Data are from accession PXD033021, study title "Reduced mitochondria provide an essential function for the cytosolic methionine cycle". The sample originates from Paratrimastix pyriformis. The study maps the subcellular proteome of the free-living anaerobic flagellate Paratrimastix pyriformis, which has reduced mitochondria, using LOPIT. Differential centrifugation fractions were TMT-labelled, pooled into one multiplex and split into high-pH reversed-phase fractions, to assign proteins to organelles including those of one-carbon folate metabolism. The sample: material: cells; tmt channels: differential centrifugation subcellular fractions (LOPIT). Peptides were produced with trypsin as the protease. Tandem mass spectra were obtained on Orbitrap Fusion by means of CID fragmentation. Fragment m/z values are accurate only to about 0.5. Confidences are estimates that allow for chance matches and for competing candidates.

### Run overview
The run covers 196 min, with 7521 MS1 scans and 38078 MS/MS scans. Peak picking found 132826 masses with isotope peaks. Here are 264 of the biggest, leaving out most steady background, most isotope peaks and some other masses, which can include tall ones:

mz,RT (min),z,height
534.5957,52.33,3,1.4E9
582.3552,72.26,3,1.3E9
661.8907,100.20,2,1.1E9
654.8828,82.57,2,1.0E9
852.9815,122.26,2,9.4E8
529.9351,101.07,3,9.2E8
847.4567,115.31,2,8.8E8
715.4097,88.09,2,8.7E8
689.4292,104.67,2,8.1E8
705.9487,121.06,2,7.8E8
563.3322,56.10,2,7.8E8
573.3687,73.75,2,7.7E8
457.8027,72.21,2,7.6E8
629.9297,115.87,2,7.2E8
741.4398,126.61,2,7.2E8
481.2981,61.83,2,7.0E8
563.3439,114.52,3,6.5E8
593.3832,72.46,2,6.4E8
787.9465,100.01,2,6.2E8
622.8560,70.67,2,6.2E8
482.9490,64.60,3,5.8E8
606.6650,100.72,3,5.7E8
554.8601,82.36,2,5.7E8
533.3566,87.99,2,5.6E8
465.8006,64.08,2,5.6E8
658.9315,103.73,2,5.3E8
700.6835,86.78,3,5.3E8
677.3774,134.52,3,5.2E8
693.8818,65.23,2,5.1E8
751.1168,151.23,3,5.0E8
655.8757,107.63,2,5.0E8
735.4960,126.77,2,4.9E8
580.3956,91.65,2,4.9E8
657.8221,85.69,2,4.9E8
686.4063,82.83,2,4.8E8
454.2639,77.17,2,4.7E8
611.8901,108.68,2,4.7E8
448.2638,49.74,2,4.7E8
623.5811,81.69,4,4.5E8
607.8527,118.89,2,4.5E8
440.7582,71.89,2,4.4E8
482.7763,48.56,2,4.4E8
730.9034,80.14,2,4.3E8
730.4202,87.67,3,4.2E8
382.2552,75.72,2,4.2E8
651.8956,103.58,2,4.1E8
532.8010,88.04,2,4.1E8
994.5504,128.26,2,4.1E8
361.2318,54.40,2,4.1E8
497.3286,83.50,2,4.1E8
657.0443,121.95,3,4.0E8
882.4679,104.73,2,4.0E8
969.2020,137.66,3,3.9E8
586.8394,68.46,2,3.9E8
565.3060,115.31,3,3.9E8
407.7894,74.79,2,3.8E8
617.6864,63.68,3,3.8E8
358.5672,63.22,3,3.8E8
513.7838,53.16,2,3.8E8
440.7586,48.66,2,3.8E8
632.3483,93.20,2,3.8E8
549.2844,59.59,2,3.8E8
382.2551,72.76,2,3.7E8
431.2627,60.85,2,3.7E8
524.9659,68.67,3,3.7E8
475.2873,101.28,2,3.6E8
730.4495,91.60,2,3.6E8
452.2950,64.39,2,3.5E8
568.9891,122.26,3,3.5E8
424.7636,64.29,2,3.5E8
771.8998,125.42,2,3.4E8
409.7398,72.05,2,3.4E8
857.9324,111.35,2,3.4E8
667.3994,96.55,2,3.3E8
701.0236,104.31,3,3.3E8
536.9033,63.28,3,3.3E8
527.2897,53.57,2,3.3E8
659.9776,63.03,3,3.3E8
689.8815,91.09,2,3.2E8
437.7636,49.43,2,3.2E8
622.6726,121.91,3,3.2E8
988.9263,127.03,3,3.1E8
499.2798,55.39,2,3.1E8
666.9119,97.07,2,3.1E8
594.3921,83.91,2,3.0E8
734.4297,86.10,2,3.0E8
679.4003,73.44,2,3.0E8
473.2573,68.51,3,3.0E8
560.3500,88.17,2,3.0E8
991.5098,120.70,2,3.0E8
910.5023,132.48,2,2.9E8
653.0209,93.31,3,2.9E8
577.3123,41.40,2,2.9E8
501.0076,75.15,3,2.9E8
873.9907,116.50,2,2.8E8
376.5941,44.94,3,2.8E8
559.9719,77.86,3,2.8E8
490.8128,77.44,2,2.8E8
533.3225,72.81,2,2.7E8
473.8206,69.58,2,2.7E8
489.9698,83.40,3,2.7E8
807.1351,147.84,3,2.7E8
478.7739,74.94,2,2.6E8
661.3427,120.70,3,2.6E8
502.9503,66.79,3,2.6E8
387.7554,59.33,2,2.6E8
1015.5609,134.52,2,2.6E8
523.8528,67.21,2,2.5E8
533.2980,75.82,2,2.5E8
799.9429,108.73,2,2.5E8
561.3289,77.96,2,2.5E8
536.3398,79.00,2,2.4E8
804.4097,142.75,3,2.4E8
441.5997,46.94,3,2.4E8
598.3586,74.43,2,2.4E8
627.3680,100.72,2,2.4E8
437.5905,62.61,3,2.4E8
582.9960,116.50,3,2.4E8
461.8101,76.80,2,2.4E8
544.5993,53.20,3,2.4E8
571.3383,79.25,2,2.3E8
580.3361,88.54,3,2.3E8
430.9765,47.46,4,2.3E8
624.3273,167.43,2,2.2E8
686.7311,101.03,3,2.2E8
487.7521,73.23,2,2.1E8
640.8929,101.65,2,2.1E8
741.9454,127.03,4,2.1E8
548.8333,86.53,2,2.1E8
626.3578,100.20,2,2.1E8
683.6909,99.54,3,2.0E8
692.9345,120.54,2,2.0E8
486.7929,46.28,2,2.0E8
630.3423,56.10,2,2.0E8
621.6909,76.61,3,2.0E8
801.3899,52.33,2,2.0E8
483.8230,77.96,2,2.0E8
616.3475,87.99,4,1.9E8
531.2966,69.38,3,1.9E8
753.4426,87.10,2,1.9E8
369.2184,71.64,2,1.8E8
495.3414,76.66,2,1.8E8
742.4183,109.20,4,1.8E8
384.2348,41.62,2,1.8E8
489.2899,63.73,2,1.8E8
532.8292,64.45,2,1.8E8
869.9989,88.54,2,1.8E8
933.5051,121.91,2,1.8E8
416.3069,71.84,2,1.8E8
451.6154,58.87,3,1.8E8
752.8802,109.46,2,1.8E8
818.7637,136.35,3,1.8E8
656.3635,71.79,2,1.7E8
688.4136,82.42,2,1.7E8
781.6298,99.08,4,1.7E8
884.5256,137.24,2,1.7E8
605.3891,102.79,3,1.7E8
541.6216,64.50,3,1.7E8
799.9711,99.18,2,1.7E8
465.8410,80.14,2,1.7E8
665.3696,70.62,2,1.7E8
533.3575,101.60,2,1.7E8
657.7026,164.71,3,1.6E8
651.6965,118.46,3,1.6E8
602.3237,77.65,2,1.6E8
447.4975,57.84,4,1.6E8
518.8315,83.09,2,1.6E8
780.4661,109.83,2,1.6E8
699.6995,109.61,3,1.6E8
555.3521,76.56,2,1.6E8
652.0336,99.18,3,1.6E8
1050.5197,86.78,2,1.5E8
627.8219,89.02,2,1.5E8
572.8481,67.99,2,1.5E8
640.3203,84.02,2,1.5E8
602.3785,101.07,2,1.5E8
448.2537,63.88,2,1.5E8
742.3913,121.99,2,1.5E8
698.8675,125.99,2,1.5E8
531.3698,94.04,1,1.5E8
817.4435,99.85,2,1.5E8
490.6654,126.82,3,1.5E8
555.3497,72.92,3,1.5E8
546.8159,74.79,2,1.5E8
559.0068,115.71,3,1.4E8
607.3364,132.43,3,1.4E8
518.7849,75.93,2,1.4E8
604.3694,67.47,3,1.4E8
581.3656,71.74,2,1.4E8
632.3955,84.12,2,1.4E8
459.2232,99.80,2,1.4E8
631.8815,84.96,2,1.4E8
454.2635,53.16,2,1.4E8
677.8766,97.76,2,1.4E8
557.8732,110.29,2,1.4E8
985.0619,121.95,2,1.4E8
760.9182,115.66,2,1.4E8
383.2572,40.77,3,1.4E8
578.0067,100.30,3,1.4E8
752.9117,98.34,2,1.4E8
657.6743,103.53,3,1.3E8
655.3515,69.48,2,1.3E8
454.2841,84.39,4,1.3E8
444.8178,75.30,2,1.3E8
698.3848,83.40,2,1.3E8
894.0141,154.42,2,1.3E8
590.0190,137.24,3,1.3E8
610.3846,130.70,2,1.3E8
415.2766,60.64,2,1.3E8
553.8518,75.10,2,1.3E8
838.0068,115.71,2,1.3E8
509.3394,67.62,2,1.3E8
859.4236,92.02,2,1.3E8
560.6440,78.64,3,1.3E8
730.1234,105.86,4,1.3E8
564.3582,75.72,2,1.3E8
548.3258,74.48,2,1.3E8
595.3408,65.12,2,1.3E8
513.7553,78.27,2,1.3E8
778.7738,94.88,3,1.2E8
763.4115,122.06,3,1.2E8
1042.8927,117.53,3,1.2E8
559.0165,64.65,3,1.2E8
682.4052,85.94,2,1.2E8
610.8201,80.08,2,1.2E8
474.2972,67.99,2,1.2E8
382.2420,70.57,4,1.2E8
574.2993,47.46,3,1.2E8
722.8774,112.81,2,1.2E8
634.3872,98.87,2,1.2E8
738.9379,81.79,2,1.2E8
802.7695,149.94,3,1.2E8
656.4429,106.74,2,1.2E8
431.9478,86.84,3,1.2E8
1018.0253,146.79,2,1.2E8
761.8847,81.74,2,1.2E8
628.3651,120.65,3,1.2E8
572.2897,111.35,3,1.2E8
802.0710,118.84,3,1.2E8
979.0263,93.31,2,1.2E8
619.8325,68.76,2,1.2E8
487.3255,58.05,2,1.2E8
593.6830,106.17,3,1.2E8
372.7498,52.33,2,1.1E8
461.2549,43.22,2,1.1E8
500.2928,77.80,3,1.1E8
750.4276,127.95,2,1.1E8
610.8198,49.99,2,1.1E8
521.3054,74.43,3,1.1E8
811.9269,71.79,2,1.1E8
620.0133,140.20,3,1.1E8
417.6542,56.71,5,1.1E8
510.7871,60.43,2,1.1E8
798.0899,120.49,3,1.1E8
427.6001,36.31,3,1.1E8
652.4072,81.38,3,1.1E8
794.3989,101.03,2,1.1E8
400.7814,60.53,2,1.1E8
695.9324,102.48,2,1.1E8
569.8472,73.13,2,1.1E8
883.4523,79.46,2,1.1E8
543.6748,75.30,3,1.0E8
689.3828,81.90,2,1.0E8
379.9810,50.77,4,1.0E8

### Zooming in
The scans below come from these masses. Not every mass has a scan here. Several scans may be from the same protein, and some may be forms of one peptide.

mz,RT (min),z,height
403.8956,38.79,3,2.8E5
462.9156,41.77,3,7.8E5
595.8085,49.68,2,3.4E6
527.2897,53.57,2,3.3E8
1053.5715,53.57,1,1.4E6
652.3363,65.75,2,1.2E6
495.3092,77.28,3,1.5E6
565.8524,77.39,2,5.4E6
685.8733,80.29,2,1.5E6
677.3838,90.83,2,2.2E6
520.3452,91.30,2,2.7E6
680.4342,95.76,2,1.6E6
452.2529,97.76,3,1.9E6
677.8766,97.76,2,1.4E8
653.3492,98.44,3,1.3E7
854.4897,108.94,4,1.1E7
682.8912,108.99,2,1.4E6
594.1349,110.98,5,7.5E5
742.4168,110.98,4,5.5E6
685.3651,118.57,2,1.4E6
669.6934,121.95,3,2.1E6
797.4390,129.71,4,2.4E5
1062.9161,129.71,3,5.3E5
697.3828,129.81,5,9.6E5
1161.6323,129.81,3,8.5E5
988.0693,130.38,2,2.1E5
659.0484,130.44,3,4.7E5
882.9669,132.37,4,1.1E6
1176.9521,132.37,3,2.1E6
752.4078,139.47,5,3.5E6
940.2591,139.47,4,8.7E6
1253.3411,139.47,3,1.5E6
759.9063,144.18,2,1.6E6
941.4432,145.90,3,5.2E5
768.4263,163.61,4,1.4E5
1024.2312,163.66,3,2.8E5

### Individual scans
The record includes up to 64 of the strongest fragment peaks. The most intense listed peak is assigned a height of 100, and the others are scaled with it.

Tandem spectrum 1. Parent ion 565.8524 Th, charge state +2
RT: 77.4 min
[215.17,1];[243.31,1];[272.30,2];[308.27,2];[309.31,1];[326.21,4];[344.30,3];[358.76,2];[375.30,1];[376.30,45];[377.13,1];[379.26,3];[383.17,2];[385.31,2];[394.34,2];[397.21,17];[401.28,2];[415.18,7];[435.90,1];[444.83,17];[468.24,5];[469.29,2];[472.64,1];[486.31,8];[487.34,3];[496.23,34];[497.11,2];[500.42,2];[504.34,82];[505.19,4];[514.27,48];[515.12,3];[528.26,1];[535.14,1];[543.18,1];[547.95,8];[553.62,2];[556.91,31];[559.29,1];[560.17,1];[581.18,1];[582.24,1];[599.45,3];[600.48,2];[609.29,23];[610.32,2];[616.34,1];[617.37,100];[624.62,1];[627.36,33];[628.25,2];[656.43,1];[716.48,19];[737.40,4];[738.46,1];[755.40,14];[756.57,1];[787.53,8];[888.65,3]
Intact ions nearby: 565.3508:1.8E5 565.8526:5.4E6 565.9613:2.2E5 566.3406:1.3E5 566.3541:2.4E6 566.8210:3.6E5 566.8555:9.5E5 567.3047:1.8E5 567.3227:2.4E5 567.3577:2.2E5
Proposed peptide: ELTAVIQK[TMT6plex] (99%)
Source protein: 40S ribosomal protein S3 (PAPYR_4798, A0ABQ8ULE9)
Peaks accounted for:
326.21 → b3-H2O
344.30 → b3
376.30 → y1
377.13 → y1 isotope
397.21 → b4-H2O
415.18 → b4
444.83 → y6 2+
496.23 → b5-H2O
497.11 → b5-H2O isotope
504.34 → y2
505.19 → y2 isotope
514.27 → b5
515.12 → b5 isotope
556.91 → precursor-H2O 2+
609.29 → b6-H2O
610.32 → b6-H2O isotope
617.37 → y3
627.36 → b6
628.25 → b6 isotope
716.48 → y4
737.40 → b7-H2O
755.40 → b7
756.57 → b7 isotope
787.53 → y5
888.65 → y6

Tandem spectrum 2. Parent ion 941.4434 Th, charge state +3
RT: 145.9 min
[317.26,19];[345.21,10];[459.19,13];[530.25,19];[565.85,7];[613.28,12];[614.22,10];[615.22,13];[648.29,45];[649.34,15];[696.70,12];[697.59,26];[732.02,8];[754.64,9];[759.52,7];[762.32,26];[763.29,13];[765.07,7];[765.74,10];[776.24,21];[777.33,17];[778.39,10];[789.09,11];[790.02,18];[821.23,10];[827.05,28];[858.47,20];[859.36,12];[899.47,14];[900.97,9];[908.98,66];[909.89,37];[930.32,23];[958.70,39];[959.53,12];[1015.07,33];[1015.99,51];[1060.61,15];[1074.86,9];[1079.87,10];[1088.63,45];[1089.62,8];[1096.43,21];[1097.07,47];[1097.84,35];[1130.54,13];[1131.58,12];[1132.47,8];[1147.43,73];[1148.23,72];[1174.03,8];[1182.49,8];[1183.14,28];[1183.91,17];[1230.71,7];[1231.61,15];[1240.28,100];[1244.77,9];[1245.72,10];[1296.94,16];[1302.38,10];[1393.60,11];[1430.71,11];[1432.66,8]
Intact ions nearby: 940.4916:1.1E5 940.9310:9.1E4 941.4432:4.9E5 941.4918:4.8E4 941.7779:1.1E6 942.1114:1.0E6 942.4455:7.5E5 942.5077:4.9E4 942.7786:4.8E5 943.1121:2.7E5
Proposed peptide: not identified

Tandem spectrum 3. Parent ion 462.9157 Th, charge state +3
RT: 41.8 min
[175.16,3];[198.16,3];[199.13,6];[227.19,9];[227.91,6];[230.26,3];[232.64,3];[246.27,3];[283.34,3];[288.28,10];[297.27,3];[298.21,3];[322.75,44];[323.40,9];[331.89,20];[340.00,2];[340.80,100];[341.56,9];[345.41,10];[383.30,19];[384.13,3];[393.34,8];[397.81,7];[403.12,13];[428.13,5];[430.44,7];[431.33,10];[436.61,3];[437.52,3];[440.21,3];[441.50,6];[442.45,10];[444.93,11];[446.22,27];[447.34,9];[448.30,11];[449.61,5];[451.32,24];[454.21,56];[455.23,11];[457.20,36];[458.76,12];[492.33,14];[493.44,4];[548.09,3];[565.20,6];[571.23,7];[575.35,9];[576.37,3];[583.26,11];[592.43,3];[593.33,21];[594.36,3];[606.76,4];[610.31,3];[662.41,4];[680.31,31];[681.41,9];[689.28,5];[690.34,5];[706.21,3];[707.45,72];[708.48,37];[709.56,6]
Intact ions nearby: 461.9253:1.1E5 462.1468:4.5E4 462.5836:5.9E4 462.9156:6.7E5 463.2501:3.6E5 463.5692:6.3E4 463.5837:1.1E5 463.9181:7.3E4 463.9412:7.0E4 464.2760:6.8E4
Proposed peptide: [TMT6plex]-YVTNPEAHAR (99%)
Source protein: Uncharacterized protein (PAPYR_10025, A0ABQ8U6V1)
Peaks accounted for:
175.16 → y1
246.27 → y2
340.80 → y6 2+
383.30 → y3
384.13 → y3 isotope
393.34 → b1
397.81 → y7 2+
448.30 → y8 2+
454.21 → y4
455.23 → y4 isotope
457.20 → precursor-H2O 3+
492.33 → b2
493.44 → b2 isotope
571.23 → b8 2+
575.35 → b3-H2O
576.37 → b3-H2O isotope
583.26 → y5
593.33 → b3
594.36 → b3 isotope
606.76 → b9 2+
680.31 → y6
681.41 → y6 isotope
690.34 → b4-NH3
707.45 → b4
708.48 → b4 isotope

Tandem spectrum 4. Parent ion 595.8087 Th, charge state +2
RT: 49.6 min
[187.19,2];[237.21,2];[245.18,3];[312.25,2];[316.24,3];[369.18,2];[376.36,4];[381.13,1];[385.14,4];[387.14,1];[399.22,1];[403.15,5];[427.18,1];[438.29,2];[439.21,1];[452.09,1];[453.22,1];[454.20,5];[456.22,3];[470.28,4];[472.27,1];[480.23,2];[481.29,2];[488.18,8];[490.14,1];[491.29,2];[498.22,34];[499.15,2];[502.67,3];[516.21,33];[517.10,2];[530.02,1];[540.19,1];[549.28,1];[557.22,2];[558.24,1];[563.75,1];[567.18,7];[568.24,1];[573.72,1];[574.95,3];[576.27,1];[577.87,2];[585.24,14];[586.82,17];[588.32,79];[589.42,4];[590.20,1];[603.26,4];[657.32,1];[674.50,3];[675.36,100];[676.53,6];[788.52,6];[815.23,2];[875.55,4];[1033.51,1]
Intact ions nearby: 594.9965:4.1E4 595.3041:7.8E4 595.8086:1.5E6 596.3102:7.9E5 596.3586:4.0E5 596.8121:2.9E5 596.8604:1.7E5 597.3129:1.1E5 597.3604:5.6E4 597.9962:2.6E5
Proposed peptide: ADESISPDK[TMT6plex] (99%)
Source protein: 40S ribosomal protein S3 (PAPYR_4798, A0ABQ8ULE9)
Peaks accounted for:
316.24 → b3
376.36 → y1
385.14 → b4-H2O
403.15 → b4
488.18 → a5
491.29 → y2
498.22 → b5-H2O
499.15 → b5-H2O isotope
516.21 → b5
517.10 → b5 isotope
585.24 → b6-H2O
586.82 → precursor-H2O 2+
588.32 → y3
589.42 → y3 isotope
603.26 → b6
675.36 → y4
676.53 → y4 isotope
788.52 → y5
875.55 → y6

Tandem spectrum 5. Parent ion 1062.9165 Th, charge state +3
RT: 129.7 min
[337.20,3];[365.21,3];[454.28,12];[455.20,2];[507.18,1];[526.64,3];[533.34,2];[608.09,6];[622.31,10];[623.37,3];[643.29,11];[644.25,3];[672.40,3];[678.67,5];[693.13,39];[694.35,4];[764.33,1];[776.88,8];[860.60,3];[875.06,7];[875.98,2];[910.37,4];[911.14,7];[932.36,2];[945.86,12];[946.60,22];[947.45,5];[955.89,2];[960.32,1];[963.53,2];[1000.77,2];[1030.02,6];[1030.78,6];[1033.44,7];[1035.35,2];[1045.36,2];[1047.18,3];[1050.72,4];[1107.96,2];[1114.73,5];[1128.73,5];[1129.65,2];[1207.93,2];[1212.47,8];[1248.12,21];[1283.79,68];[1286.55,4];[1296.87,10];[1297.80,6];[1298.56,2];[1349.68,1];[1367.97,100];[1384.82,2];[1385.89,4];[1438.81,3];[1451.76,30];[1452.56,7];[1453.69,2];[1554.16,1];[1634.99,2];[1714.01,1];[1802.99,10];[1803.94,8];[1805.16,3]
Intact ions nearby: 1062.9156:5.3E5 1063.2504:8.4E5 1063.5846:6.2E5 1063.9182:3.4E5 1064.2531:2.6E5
Proposed peptide: [TMT6plex]-FASHPNPAYAVPAPVAAPAPAPVAAPAPAPVA (99%)
Source protein: 40S ribosomal protein S3 (PAPYR_4798, A0ABQ8ULE9)
Peaks accounted for:
454.28 → y5
455.20 → y5 isotope
608.09 → b9 2+
622.31 → y7
623.37 → y7 isotope
643.29 → b10 2+
672.40 → b4
693.13 → b11 2+ or y8
776.88 → b13 2+
875.06 → b15 2+
910.37 → b16 2+
945.86 → b17 2+
963.53 → b7-NH3
1030.02 → b19 2+
1033.44 → b8-H2O
1128.73 → y13
1129.65 → y13 isotope
1212.47 → b23 2+
1248.12 → b24 2+
1296.87 → y15
1297.80 → y15 isotope
1384.82 → b11
1438.81 → y17
1451.76 → b29 2+
1634.99 → y19
1802.99 → y21
1803.94 → y21 isotope

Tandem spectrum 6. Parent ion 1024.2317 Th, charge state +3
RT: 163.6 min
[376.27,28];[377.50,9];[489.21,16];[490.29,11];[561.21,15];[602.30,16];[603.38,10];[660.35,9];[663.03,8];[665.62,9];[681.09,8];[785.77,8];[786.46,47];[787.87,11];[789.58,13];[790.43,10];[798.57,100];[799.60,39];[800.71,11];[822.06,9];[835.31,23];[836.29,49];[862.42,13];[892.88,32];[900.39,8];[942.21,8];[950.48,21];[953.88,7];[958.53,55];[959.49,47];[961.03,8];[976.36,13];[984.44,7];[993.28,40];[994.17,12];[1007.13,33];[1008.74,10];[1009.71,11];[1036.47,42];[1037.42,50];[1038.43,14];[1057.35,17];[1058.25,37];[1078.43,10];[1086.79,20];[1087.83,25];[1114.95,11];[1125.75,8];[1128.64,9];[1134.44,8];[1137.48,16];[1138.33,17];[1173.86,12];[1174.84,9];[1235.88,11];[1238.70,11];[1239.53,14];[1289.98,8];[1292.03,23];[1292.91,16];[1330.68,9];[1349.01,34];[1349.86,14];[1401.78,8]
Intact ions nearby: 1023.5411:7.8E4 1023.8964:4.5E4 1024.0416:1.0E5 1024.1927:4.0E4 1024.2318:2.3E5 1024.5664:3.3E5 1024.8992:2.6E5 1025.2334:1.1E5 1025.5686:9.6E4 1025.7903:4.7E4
Proposed peptide: [TMT6plex]-MLSVESC[Carbamidomethyl]PPVQLVIDSGAC[Carbamidomethyl]PVLLK[TMT6plex] (99%)
Source protein: Importin subunit alpha-1a (PAPYR_4576, A0ABQ8UM33)
Peaks accounted for:
376.27 → y1
489.21 → y2
561.21 → b3
602.30 → y3
660.35 → b4
785.77 → b12 2+
798.57 → y5
799.60 → y5 isotope
835.31 → b13 2+
958.53 → y6
993.28 → b16 2+
1036.47 → b7
1057.35 → b18 2+
1289.98 → y22-H2O 2+
1401.78 → y11

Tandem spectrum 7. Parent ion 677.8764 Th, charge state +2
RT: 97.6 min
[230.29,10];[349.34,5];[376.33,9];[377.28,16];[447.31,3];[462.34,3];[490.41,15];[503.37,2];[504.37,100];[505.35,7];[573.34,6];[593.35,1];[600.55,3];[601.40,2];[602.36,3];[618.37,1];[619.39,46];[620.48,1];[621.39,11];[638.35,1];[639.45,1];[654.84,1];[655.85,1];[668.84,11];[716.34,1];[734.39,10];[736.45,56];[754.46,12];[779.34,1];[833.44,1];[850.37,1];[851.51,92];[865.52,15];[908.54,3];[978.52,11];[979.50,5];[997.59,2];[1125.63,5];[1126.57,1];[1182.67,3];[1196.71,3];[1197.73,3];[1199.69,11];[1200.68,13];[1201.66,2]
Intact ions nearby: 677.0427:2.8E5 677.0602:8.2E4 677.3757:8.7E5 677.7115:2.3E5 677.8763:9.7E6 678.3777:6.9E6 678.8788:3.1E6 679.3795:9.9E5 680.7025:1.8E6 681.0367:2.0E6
Proposed peptide: [TMT6plex]-FIMDN[Deamidated]GAK[TMT6plex] (98%)
Source protein: 40S ribosomal protein S3 (PAPYR_4798, A0ABQ8ULE9)
Peaks accounted for:
349.34 → a1
376.33 → y1
377.28 → b1
447.31 → y2
462.34 → a2
490.41 → b2
504.37 → y3
505.35 → y3 isotope
593.35 → a3
602.36 → y4-NH3
619.39 → y4
620.48 → y4 isotope
621.39 → b3
668.84 → precursor-H2O 2+
734.39 → y5
736.45 → b4
833.44 → b5-H2O
851.51 → b5
865.52 → y6
908.54 → b6
978.52 → y7
979.50 → b7

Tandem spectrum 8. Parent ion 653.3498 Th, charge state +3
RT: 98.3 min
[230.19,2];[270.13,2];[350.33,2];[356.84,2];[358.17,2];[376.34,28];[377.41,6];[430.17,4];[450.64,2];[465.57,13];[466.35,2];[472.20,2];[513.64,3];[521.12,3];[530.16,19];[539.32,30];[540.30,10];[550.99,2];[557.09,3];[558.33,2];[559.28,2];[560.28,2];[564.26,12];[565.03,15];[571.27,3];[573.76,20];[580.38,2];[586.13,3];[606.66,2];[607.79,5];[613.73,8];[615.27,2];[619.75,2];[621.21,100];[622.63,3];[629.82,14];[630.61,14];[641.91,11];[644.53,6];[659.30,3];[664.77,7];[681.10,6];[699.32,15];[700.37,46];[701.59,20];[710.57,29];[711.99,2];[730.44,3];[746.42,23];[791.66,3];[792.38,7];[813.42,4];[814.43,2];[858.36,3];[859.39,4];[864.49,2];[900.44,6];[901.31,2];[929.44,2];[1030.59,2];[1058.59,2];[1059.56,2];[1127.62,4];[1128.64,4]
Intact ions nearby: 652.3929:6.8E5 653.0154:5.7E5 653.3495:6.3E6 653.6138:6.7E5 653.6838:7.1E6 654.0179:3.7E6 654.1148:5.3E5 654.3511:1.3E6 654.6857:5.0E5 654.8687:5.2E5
Proposed peptide: no reliable match

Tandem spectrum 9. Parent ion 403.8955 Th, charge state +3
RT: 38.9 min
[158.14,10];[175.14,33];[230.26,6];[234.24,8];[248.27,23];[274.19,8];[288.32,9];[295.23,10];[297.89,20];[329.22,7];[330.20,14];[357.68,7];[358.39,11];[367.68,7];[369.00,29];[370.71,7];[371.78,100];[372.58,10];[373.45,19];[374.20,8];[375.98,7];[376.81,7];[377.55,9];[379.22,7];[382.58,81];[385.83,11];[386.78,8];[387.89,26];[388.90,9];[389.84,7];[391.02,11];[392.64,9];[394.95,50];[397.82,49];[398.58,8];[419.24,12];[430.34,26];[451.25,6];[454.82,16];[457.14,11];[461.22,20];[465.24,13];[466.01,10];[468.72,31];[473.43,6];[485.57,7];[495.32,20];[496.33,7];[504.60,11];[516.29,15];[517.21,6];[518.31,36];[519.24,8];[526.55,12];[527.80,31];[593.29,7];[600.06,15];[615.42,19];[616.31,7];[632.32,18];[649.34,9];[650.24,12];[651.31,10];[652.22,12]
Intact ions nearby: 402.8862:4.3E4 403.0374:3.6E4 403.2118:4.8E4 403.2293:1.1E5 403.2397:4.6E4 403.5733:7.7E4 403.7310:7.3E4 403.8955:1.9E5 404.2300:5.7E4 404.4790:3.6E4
Proposed peptide: [TMT6plex]-RAC[Carbamidomethyl]YGVVR (99%)
Source protein: 40S ribosomal protein S3 (PAPYR_4798, A0ABQ8ULE9)
Peaks accounted for:
158.14 → y1-NH3
175.14 → y1
274.19 → y2
358.39 → a1
373.45 → y3
377.55 → y6 2+
391.02 → b4 2+
419.24 → b5 2+
430.34 → y4
468.72 → b6 2+
518.31 → b7 2+
593.29 → y5

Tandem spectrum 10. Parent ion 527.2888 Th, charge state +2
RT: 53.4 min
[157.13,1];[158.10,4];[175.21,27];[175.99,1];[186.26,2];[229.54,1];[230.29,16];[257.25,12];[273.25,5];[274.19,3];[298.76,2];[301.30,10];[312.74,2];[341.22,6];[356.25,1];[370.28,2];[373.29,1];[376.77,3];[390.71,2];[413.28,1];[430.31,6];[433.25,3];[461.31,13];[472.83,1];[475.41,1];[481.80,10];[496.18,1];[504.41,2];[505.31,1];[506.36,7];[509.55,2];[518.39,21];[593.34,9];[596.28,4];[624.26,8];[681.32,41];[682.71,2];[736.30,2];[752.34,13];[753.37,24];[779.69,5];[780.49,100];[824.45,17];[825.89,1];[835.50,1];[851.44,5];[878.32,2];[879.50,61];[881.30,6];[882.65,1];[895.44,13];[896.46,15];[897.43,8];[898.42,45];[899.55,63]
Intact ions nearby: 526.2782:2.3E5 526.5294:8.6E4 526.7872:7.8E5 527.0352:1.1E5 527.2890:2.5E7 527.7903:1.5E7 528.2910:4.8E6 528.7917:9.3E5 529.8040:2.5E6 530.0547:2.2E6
Relative to scan 9, the neutral mass is about 156.10 Da lighter. Recurring here: scan 9's y1, y2, y3, y4 and y5.
Proposed peptide: [TMT6plex]-AC[Carbamidomethyl]YGVVR (99%)
Source protein: 40S ribosomal protein S3 (PAPYR_4798, A0ABQ8ULE9)
Peaks accounted for:
158.10 → y1-NH3
175.21 → y1
257.25 → y2-NH3
273.25 → a1
274.19 → y2
301.30 → b1
373.29 → y3
430.31 → y4
433.25 → a2
461.31 → b2
518.39 → precursor-H2O 2+
593.34 → y5
596.28 → a3
624.26 → b3
681.32 → b4
753.37 → y6
780.49 → b5
851.44 → a6
879.50 → b6

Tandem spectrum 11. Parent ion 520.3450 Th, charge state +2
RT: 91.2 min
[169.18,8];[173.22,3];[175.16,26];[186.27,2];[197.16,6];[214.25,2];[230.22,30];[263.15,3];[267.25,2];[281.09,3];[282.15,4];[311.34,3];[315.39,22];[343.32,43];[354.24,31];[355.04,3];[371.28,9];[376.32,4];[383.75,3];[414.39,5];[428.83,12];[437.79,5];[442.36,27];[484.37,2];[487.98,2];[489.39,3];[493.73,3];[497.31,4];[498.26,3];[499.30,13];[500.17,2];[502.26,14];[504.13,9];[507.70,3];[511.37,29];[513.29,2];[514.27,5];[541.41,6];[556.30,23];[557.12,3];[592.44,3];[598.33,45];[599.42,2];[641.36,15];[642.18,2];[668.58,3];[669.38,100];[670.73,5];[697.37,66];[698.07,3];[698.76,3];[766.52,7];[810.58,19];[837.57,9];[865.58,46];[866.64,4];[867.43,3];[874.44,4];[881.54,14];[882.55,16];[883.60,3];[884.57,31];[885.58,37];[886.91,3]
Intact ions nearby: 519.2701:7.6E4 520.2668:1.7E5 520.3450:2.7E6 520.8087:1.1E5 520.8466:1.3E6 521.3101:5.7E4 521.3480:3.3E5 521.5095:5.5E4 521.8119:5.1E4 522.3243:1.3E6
Proposed peptide: [TMT6plex]-LVGGLPVR (99%)
Source protein: 40S ribosomal protein S3 (PAPYR_4798, A0ABQ8ULE9)
Peaks accounted for:
175.16 → y1
315.39 → a1
343.32 → b1
354.24 → y3-NH3
355.04 → y3-NH3 isotope
371.28 → y3
414.39 → a2
442.36 → b2
484.37 → y4
499.30 → b3
500.17 → b3 isotope
511.37 → precursor-H2O 2+
541.41 → y5
556.30 → b4
557.12 → b4 isotope
598.33 → y6
599.42 → y6 isotope
641.36 → a5
669.38 → b5
697.37 → y7
766.52 → b6
837.57 → a7
865.58 → b7
866.64 → b7 isotope

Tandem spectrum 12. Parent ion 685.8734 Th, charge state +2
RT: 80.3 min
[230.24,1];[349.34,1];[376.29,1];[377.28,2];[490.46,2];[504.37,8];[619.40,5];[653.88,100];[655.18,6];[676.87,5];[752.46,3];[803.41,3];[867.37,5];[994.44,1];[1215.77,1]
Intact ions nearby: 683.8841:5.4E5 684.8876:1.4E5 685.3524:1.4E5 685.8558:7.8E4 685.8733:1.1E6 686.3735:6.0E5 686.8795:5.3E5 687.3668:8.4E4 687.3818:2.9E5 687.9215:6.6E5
Against scan 7, the neutral mass is about 15.99 Da heavier. Shared peaks include scan 7's b1, y1 and y3. Moved by the same mass: scan 7's b4 to 752.46, b5 to 867.37.
Proposed peptide: [TMT6plex]-FIM[Oxidation]DN[Deamidated]GAK[TMT6plex] (99%)
Source protein: 40S ribosomal protein S3 (PAPYR_4798, A0ABQ8ULE9)
Peaks accounted for:
349.34 → a1
376.29 → y1
377.28 → b1
504.37 → y3
676.87 → precursor-H2O 2+
752.46 → b4
867.37 → b5

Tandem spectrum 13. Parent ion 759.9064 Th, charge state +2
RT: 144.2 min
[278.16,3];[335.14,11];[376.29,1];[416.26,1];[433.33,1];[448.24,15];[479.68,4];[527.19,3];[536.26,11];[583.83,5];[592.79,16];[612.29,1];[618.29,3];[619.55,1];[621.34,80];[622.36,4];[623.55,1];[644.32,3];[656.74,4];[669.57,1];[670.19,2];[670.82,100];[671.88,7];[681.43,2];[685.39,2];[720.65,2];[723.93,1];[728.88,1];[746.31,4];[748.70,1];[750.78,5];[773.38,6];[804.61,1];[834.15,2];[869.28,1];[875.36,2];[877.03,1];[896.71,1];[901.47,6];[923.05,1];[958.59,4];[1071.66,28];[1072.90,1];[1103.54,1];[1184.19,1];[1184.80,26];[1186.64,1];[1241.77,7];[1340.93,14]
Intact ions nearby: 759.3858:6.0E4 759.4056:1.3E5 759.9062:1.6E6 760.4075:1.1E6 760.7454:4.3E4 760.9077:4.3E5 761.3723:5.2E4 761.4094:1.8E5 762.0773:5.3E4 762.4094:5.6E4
Proposed peptide: [TMT6plex]-SVDLEQGILGVC[Carbamidomethyl] (99%)
Source protein: 40S ribosomal protein S3 (PAPYR_4798, A0ABQ8ULE9)
Peaks accounted for:
278.16 → y2
335.14 → y3
448.24 → y4
618.29 → y6
644.32 → b4
746.31 → y7
750.78 → precursor-H2O 2+
773.38 → b5
875.36 → y8
901.47 → b6
958.59 → b7
1071.66 → b8
1184.80 → b9
1241.77 → b10
1340.93 → b11

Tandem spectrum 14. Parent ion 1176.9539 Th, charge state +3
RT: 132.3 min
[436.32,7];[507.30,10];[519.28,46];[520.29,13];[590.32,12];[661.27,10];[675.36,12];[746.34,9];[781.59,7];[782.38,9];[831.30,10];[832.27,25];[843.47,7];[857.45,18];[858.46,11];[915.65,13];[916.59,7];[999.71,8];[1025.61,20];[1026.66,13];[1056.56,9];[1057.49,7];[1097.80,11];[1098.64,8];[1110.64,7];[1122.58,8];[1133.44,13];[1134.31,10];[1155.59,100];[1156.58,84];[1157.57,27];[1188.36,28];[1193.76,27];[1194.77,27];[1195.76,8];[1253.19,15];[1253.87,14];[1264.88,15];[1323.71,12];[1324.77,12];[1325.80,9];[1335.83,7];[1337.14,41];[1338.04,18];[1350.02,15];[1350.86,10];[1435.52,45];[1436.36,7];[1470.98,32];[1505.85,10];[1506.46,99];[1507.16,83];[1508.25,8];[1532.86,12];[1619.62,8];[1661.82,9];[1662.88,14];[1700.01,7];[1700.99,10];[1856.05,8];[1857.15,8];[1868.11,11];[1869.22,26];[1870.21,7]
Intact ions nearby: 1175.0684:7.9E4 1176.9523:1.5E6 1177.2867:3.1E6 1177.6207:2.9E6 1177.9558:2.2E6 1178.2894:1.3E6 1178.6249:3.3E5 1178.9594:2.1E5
Proposed peptide: FASHPNPAYAVPAPVAAPAPAPVAAPAPAPVAAPQQF (90%)
Source protein: 40S ribosomal protein S3 (PAPYR_4798, A0ABQ8ULE9)
Peaks accounted for:
519.28 → y4
520.29 → y4 isotope
590.32 → y5
661.27 → y6
857.45 → y8
858.46 → y8 isotope
915.65 → b19 2+
999.71 → b21 2+
1025.61 → y10
1026.66 → y10 isotope
1056.56 → b10
1057.49 → b10 isotope
1097.80 → b23 2+
1133.44 → b24 2+
1155.59 → b11
1156.58 → b11 isotope
1193.76 → y12
1323.71 → b13
1335.83 → y14
1337.14 → b29 2+
1505.85 → b33 2+
1661.82 → b17
1700.01 → y18
1868.11 → y20

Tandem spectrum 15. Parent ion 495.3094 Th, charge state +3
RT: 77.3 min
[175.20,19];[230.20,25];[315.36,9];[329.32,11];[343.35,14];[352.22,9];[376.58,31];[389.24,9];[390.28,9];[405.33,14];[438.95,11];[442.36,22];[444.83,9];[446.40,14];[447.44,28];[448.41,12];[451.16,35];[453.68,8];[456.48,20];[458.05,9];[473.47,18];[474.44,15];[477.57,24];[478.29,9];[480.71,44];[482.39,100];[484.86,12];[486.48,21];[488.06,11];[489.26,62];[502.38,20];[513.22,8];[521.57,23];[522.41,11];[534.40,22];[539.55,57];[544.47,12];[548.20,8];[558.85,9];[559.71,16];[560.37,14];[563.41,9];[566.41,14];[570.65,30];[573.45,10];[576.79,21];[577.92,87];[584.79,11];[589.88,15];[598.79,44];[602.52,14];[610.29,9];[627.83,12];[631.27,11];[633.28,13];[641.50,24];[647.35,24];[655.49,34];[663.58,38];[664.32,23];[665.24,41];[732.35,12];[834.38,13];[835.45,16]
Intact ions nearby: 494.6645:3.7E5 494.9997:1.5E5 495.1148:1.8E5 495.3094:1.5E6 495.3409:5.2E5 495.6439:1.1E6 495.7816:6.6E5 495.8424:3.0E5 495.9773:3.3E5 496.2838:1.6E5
Proposed peptide: [TMT6plex]-VIPGRTEITIR (95%)
Source protein: 40S ribosomal protein S3 (PAPYR_4798, A0ABQ8ULE9)
Peaks accounted for:
175.20 → y1
329.32 → b1
376.58 → b5 2+
389.24 → y3
442.36 → b2
444.83 → y7 2+
473.47 → y8 2+
489.26 → precursor-H2O 3+
502.38 → y4
539.55 → b3 or b8-H2O 2+
598.79 → b9 2+
631.27 → y5
655.49 → b10 2+
732.35 → y6

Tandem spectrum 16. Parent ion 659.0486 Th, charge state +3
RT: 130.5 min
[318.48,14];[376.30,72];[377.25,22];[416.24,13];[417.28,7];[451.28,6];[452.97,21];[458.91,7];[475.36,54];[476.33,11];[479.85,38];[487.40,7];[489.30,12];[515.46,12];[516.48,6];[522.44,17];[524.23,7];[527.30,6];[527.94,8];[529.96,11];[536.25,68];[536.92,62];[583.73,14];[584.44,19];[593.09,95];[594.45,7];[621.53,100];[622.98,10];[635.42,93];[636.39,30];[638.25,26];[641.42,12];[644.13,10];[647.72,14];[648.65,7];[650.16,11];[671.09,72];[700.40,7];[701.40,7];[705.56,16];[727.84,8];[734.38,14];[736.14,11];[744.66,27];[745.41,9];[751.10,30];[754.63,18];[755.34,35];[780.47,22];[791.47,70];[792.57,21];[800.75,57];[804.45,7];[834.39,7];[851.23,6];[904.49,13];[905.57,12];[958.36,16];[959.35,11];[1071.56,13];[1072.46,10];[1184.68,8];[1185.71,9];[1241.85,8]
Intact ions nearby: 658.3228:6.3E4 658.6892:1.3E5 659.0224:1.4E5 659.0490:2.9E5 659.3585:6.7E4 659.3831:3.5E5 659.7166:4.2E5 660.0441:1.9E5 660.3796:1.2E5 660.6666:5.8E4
Relative to scan 13, the neutral mass is about 456.33 Da heavier. Recurring here: that scan's b8, b9 and b10. Shifted by that mass: scan 13's y2 to 734.38 (y4 here), y3 to 791.47 (y5 here), y4 to 904.49 (y6 here).
Proposed peptide: [TMT6plex]-SVDLEQGILGVC[Carbamidomethyl]VK[TMT6plex] (99%)
Source protein: 40S ribosomal protein S3 (PAPYR_4798, A0ABQ8ULE9)
Peaks accounted for:
318.48 → y3 2+
376.30 → y1
377.25 → y1 isotope
416.24 → b2
451.28 → b6 2+
452.97 → y6 2+
475.36 → y2
476.33 → y2 isotope
479.85 → b7 2+
527.30 → b8-H2O 2+
536.25 → b8 2+
593.09 → b9 2+
621.53 → b10 2+
635.42 → y3
636.39 → y3 isotope
671.09 → b11 2+
734.38 → y4
751.10 → b12 2+
755.34 → b5-H2O
780.47 → y12 2+
791.47 → y5
792.57 → y5 isotope
800.75 → b13 2+
904.49 → y6
1071.56 → b8
1072.46 → b8 isotope
1184.68 → b9
1185.71 → y9-NH3
1241.85 → b10

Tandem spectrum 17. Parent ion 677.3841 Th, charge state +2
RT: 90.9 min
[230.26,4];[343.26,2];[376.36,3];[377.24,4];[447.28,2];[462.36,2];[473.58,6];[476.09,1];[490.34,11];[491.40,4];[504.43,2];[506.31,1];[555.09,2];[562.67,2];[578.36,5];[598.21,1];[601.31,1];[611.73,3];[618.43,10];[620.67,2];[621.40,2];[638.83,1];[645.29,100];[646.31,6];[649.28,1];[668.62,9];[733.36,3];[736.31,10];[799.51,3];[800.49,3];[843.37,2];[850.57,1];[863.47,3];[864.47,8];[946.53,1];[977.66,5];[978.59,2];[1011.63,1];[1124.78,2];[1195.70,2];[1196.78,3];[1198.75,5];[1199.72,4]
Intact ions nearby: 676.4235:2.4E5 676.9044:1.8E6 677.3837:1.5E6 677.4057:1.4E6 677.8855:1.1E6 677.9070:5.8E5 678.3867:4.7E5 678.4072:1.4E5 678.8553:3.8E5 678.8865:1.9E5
Compared with scan 7, this peptide measures about 0.98 Da lighter. The peaks in common include scan 7's b1, b2, b3, b4, y1, y2 and y3.
Proposed peptide: [TMT6plex]-FIMDNGAK[TMT6plex] (99%)
Source protein: 40S ribosomal protein S3 (PAPYR_4798, A0ABQ8ULE9)
Peaks accounted for:
376.36 → y1
377.24 → b1
447.28 → y2
462.36 → a2
490.34 → b2
491.40 → b2 isotope
504.43 → y3
618.43 → y4
621.40 → b3
668.62 → precursor-H2O 2+
733.36 → y5
736.31 → b4
864.47 → y6
977.66 → y7

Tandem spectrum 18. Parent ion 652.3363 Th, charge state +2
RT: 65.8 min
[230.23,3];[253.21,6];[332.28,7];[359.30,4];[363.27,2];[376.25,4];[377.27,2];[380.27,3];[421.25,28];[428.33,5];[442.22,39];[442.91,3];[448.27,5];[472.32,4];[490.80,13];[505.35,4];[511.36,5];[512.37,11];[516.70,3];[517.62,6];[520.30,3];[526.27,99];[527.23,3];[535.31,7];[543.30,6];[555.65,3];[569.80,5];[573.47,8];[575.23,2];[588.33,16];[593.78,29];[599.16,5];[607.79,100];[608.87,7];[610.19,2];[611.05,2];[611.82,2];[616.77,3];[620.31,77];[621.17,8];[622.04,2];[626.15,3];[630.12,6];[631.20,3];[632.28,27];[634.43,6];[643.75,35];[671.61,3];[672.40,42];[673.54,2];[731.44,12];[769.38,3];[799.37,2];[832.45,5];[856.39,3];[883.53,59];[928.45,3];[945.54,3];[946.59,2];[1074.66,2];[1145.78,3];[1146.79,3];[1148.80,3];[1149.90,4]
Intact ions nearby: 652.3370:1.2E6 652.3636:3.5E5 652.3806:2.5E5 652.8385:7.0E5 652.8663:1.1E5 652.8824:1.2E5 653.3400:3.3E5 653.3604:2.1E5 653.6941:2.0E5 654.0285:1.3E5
Proposed peptide: [TMT6plex]-FASHPNPAYA (99%)
Source protein: 40S ribosomal protein S3 (PAPYR_4798, A0ABQ8ULE9)
Peaks accounted for:
253.21 → y2
421.25 → y4
442.22 → b6 2+
448.27 → b2
490.80 → b7 2+
526.27 → b8 2+
607.79 → b9 2+
632.28 → y6
643.75 → precursor-H2O 2+
672.40 → b4
673.54 → b4 isotope
856.39 → y8
883.53 → b6

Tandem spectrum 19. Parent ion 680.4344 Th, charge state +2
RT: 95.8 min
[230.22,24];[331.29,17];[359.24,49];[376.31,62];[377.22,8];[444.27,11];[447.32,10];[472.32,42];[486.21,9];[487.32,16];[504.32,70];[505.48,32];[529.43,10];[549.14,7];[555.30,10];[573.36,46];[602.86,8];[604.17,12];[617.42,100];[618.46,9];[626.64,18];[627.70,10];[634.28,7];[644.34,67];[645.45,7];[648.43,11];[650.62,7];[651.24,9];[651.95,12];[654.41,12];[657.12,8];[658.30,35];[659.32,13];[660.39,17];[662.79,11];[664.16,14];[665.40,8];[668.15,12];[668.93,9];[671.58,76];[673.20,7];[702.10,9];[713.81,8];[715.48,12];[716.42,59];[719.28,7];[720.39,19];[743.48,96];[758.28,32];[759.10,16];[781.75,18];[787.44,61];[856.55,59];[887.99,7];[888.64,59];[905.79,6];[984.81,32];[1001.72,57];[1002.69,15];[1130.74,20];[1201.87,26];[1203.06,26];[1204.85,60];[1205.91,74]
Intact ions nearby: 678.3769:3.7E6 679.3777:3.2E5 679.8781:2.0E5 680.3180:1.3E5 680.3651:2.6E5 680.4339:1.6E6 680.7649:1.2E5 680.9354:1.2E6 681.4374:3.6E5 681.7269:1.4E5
Relative to scan 1, this peptide measures about 229.16 Da heavier. Recurring here: scan 1's y1, y2, y3, y4, y5 and y6. Moved by the same mass: that scan's b3 to 573.36, b4 to 644.34, b5 to 743.48, b6 to 856.55.
Proposed peptide: [TMT6plex]-ELTAVIQK[TMT6plex] (99%)
Source protein: 40S ribosomal protein S3 (PAPYR_4798, A0ABQ8ULE9)
Peaks accounted for:
331.29 → a1
359.24 → b1
376.31 → y1
377.22 → y1 isotope
444.27 → a2
472.32 → b2
487.32 → y2-NH3
504.32 → y2
555.30 → b3-H2O
573.36 → b3
617.42 → y3
618.46 → y3 isotope
644.34 → b4
645.45 → b4 isotope
671.58 → precursor-H2O 2+
715.48 → a5
716.42 → y4
743.48 → b5
787.44 → y5
856.55 → b6
888.64 → y6
1001.72 → y7
1002.69 → y7 isotope

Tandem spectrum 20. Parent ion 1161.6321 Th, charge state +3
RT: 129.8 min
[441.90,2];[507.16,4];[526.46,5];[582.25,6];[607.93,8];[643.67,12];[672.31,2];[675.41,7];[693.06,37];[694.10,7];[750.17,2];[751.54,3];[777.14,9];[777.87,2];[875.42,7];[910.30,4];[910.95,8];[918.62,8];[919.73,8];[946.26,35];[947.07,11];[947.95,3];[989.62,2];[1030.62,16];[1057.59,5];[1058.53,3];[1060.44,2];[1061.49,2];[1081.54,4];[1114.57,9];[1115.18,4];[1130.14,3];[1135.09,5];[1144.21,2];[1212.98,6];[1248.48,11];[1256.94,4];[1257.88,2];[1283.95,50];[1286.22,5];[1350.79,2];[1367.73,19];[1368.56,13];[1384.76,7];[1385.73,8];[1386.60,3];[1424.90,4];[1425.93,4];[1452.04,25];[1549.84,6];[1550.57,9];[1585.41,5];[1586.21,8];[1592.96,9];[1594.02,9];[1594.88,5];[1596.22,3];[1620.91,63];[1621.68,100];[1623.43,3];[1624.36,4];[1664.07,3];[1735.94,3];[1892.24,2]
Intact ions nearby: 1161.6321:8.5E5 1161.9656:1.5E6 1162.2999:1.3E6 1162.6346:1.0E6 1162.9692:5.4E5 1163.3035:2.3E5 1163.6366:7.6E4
Against scan 5, this peptide measures about 296.15 Da heavier. Recurring here: that scan's b4, b9 2+, b10 2+, b11, b13 2+ and b17 2+. Moved by the same mass: that scan's y7 to 918.62 (y10 here), y13 to 1424.90 (y16 here), y15 to 1592.96 (y18 here).
Proposed peptide: [TMT6plex]-FASHPNPAYAVPAPVAAPAPAPVAAPAPAPVAAPQ (99%)
Source protein: 40S ribosomal protein S3 (PAPYR_4798, A0ABQ8ULE9)
Peaks accounted for:
507.16 → a3
526.46 → b8 2+
582.25 → y6
607.93 → b9 2+
643.67 → b10 2+
672.31 → b4
693.06 → b11 2+
751.54 → b5-H2O
777.14 → b13 2+
910.95 → b16 2+
918.62 → y10
946.26 → b17 2+
989.62 → y11
1060.44 → y12
1114.57 → b21 2+
1367.73 → b11-NH3 or b27 2+
1384.76 → b11
1424.90 → y16
1425.93 → y16 isotope
1592.96 → y18
1594.02 → y18 isotope
1664.07 → y19

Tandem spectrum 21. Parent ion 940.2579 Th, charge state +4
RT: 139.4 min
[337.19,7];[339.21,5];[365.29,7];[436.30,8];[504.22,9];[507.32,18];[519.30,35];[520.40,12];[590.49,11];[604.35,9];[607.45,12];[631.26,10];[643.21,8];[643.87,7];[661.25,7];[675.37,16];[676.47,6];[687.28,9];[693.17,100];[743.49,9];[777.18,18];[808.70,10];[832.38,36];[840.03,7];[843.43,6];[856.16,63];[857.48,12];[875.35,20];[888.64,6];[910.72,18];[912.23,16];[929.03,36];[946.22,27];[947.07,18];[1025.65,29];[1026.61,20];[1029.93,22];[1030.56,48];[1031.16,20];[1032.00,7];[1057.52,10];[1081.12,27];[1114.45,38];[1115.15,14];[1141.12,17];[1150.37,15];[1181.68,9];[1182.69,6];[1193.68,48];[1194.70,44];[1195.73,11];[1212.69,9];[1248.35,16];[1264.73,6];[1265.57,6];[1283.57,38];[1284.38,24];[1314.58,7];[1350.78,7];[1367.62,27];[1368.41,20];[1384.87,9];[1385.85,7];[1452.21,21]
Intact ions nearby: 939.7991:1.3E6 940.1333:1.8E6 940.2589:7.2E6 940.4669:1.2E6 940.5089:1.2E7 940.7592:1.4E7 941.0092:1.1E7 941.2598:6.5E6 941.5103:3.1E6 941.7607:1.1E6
Against scan 14, this peptide measures about 229.16 Da heavier. Shared peaks include scan 14's y4, y5, y6, y8, y10 and y12. Shifted by that mass, divided by the ion's charge: that scan's b11 to 1384.87, b19 2+ to 1029.93, b21 2+ to 1114.45.
Proposed peptide: [TMT6plex]-FASHPNPAYAVPAPVAAPAPAPVAAPAPAPVAAPQQF (90%)
Source protein: 40S ribosomal protein S3 (PAPYR_4798, A0ABQ8ULE9)
Peaks accounted for:
507.32 → a3
519.30 → y4
520.40 → y4 isotope
590.49 → y5
661.25 → y6
693.17 → b11 2+
743.49 → y7-NH3
777.18 → b13 2+
857.48 → y8
875.35 → b15 2+
910.72 → b16 2+
946.22 → b17 2+
1025.65 → y10
1026.61 → y10 isotope
1029.93 → b19 2+
1114.45 → b21 2+
1193.68 → y12
1194.70 → y12 isotope
1264.73 → y13
1265.57 → y13 isotope
1283.57 → b25 2+
1367.62 → b27 2+ or b11-NH3
1384.87 → b11
1385.85 → b11 isotope

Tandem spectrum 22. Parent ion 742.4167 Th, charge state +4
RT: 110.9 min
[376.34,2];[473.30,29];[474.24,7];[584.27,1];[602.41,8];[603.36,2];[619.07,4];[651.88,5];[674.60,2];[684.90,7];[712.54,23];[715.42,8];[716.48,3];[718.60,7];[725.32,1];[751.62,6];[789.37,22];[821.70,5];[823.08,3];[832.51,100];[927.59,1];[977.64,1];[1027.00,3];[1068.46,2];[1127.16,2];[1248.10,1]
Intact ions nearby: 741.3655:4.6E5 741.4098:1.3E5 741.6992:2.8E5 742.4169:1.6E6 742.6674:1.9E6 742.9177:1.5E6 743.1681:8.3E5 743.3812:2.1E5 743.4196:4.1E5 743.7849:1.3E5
Proposed peptide: [TMT6plex]-EHPDGK[TMT6plex]DYLQPDVVTVLEPK[TMT6plex] (99%)
Source protein: 40S ribosomal protein S3 (PAPYR_4798, A0ABQ8ULE9)
Peaks accounted for:
376.34 → y1
473.30 → y2
474.24 → y2 isotope
602.41 → y3
603.36 → y3 isotope
651.88 → b13 3+
684.90 → b14 3+
712.54 → b15-H2O 3+
715.42 → y4
716.48 → y4 isotope
751.62 → b16 3+
789.37 → b17 3+
821.70 → b10 2+
832.51 → b18 3+
1027.00 → b14 2+

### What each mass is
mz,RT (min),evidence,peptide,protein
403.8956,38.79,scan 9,[TMT6plex]-RAC[Carbamidomethyl]YGVVR,40S ribosomal protein S3 (A0ABQ8ULE9)
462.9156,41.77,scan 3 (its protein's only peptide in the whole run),[TMT6plex]-YVTNPEAHAR,Uncharacterized protein (A0ABQ8U6V1) (rests on one peptide)
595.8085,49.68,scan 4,ADESISPDK[TMT6plex],40S ribosomal protein S3 (A0ABQ8ULE9)
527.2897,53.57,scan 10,[TMT6plex]-AC[Carbamidomethyl]YGVVR,40S ribosomal protein S3 (A0ABQ8ULE9)
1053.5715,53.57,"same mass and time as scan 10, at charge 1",[TMT6plex]-AC[Carbamidomethyl]YGVVR,40S ribosomal protein S3 (A0ABQ8ULE9)
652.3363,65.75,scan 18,[TMT6plex]-FASHPNPAYA,40S ribosomal protein S3 (A0ABQ8ULE9)
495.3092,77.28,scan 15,[TMT6plex]-VIPGRTEITIR,40S ribosomal protein S3 (A0ABQ8ULE9)
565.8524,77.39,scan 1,ELTAVIQK[TMT6plex],40S ribosomal protein S3 (A0ABQ8ULE9)
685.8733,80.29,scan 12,[TMT6plex]-FIM[Oxidation]DN[Deamidated]GAK[TMT6plex],40S ribosomal protein S3 (A0ABQ8ULE9)
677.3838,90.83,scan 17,[TMT6plex]-FIMDNGAK[TMT6plex],40S ribosomal protein S3 (A0ABQ8ULE9)
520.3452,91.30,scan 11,[TMT6plex]-LVGGLPVR,40S ribosomal protein S3 (A0ABQ8ULE9)
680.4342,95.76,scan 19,[TMT6plex]-ELTAVIQK[TMT6plex],40S ribosomal protein S3 (A0ABQ8ULE9)
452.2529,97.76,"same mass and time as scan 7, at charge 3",[TMT6plex]-FIMDN[Deamidated]GAK[TMT6plex],40S ribosomal protein S3 (A0ABQ8ULE9)
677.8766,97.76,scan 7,[TMT6plex]-FIMDN[Deamidated]GAK[TMT6plex],40S ribosomal protein S3 (A0ABQ8ULE9)
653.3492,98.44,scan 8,not assigned,-
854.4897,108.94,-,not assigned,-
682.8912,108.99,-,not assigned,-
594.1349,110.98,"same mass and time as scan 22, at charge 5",[TMT6plex]-EHPDGK[TMT6plex]DYLQPDVVTVLEPK[TMT6plex],40S ribosomal protein S3 (A0ABQ8ULE9)
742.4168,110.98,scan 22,[TMT6plex]-EHPDGK[TMT6plex]DYLQPDVVTVLEPK[TMT6plex],40S ribosomal protein S3 (A0ABQ8ULE9)
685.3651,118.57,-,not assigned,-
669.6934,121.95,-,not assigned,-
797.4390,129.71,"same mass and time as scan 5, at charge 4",[TMT6plex]-FASHPNPAYAVPAPVAAPAPAPVAAPAPAPVA,40S ribosomal protein S3 (A0ABQ8ULE9)
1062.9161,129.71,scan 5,[TMT6plex]-FASHPNPAYAVPAPVAAPAPAPVAAPAPAPVA,40S ribosomal protein S3 (A0ABQ8ULE9)
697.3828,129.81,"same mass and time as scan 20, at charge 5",[TMT6plex]-FASHPNPAYAVPAPVAAPAPAPVAAPAPAPVAAPQ,40S ribosomal protein S3 (A0ABQ8ULE9)
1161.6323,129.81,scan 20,[TMT6plex]-FASHPNPAYAVPAPVAAPAPAPVAAPAPAPVAAPQ,40S ribosomal protein S3 (A0ABQ8ULE9)
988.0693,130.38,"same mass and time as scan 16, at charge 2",[TMT6plex]-SVDLEQGILGVC[Carbamidomethyl]VK[TMT6plex],40S ribosomal protein S3 (A0ABQ8ULE9)
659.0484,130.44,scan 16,[TMT6plex]-SVDLEQGILGVC[Carbamidomethyl]VK[TMT6plex],40S ribosomal protein S3 (A0ABQ8ULE9)
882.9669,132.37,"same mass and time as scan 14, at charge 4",FASHPNPAYAVPAPVAAPAPAPVAAPAPAPVAAPQQF,40S ribosomal protein S3 (A0ABQ8ULE9)
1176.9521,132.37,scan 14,FASHPNPAYAVPAPVAAPAPAPVAAPAPAPVAAPQQF,40S ribosomal protein S3 (A0ABQ8ULE9)
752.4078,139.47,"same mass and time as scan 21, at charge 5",[TMT6plex]-FASHPNPAYAVPAPVAAPAPAPVAAPAPAPVAAPQQF,40S ribosomal protein S3 (A0ABQ8ULE9)
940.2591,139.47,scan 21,[TMT6plex]-FASHPNPAYAVPAPVAAPAPAPVAAPAPAPVAAPQQF,40S ribosomal protein S3 (A0ABQ8ULE9)
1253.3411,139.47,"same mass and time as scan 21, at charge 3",[TMT6plex]-FASHPNPAYAVPAPVAAPAPAPVAAPAPAPVAAPQQF,40S ribosomal protein S3 (A0ABQ8ULE9)
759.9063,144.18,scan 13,[TMT6plex]-SVDLEQGILGVC[Carbamidomethyl],40S ribosomal protein S3 (A0ABQ8ULE9)
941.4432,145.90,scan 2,not assigned,-
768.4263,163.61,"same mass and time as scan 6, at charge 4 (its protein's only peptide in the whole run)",[TMT6plex]-MLSVESC[Carbamidomethyl]PPVQLVIDSGAC[Carbamidomethyl]PVLLK[TMT6plex],Importin subunit alpha-1a (A0ABQ8UM33) (rests on one peptide)
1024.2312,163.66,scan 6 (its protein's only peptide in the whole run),[TMT6plex]-MLSVESC[Carbamidomethyl]PPVQLVIDSGAC[Carbamidomethyl]PVLLK[TMT6plex],Importin subunit alpha-1a (A0ABQ8UM33) (rests on one peptide)

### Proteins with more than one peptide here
- Scans 1, 4, 5, 7, 9, 10, 11, 12, 13, 14, 15, 16, 17, 18, 19, 20, 21 and 22: 14 peptides of 40S ribosomal protein S3 (PAPYR_4798, A0ABQ8ULE9). These scans cover residues 43-53, 70-77, 111-134, 176-189, 197-225 and 228-264 of its 264 residues.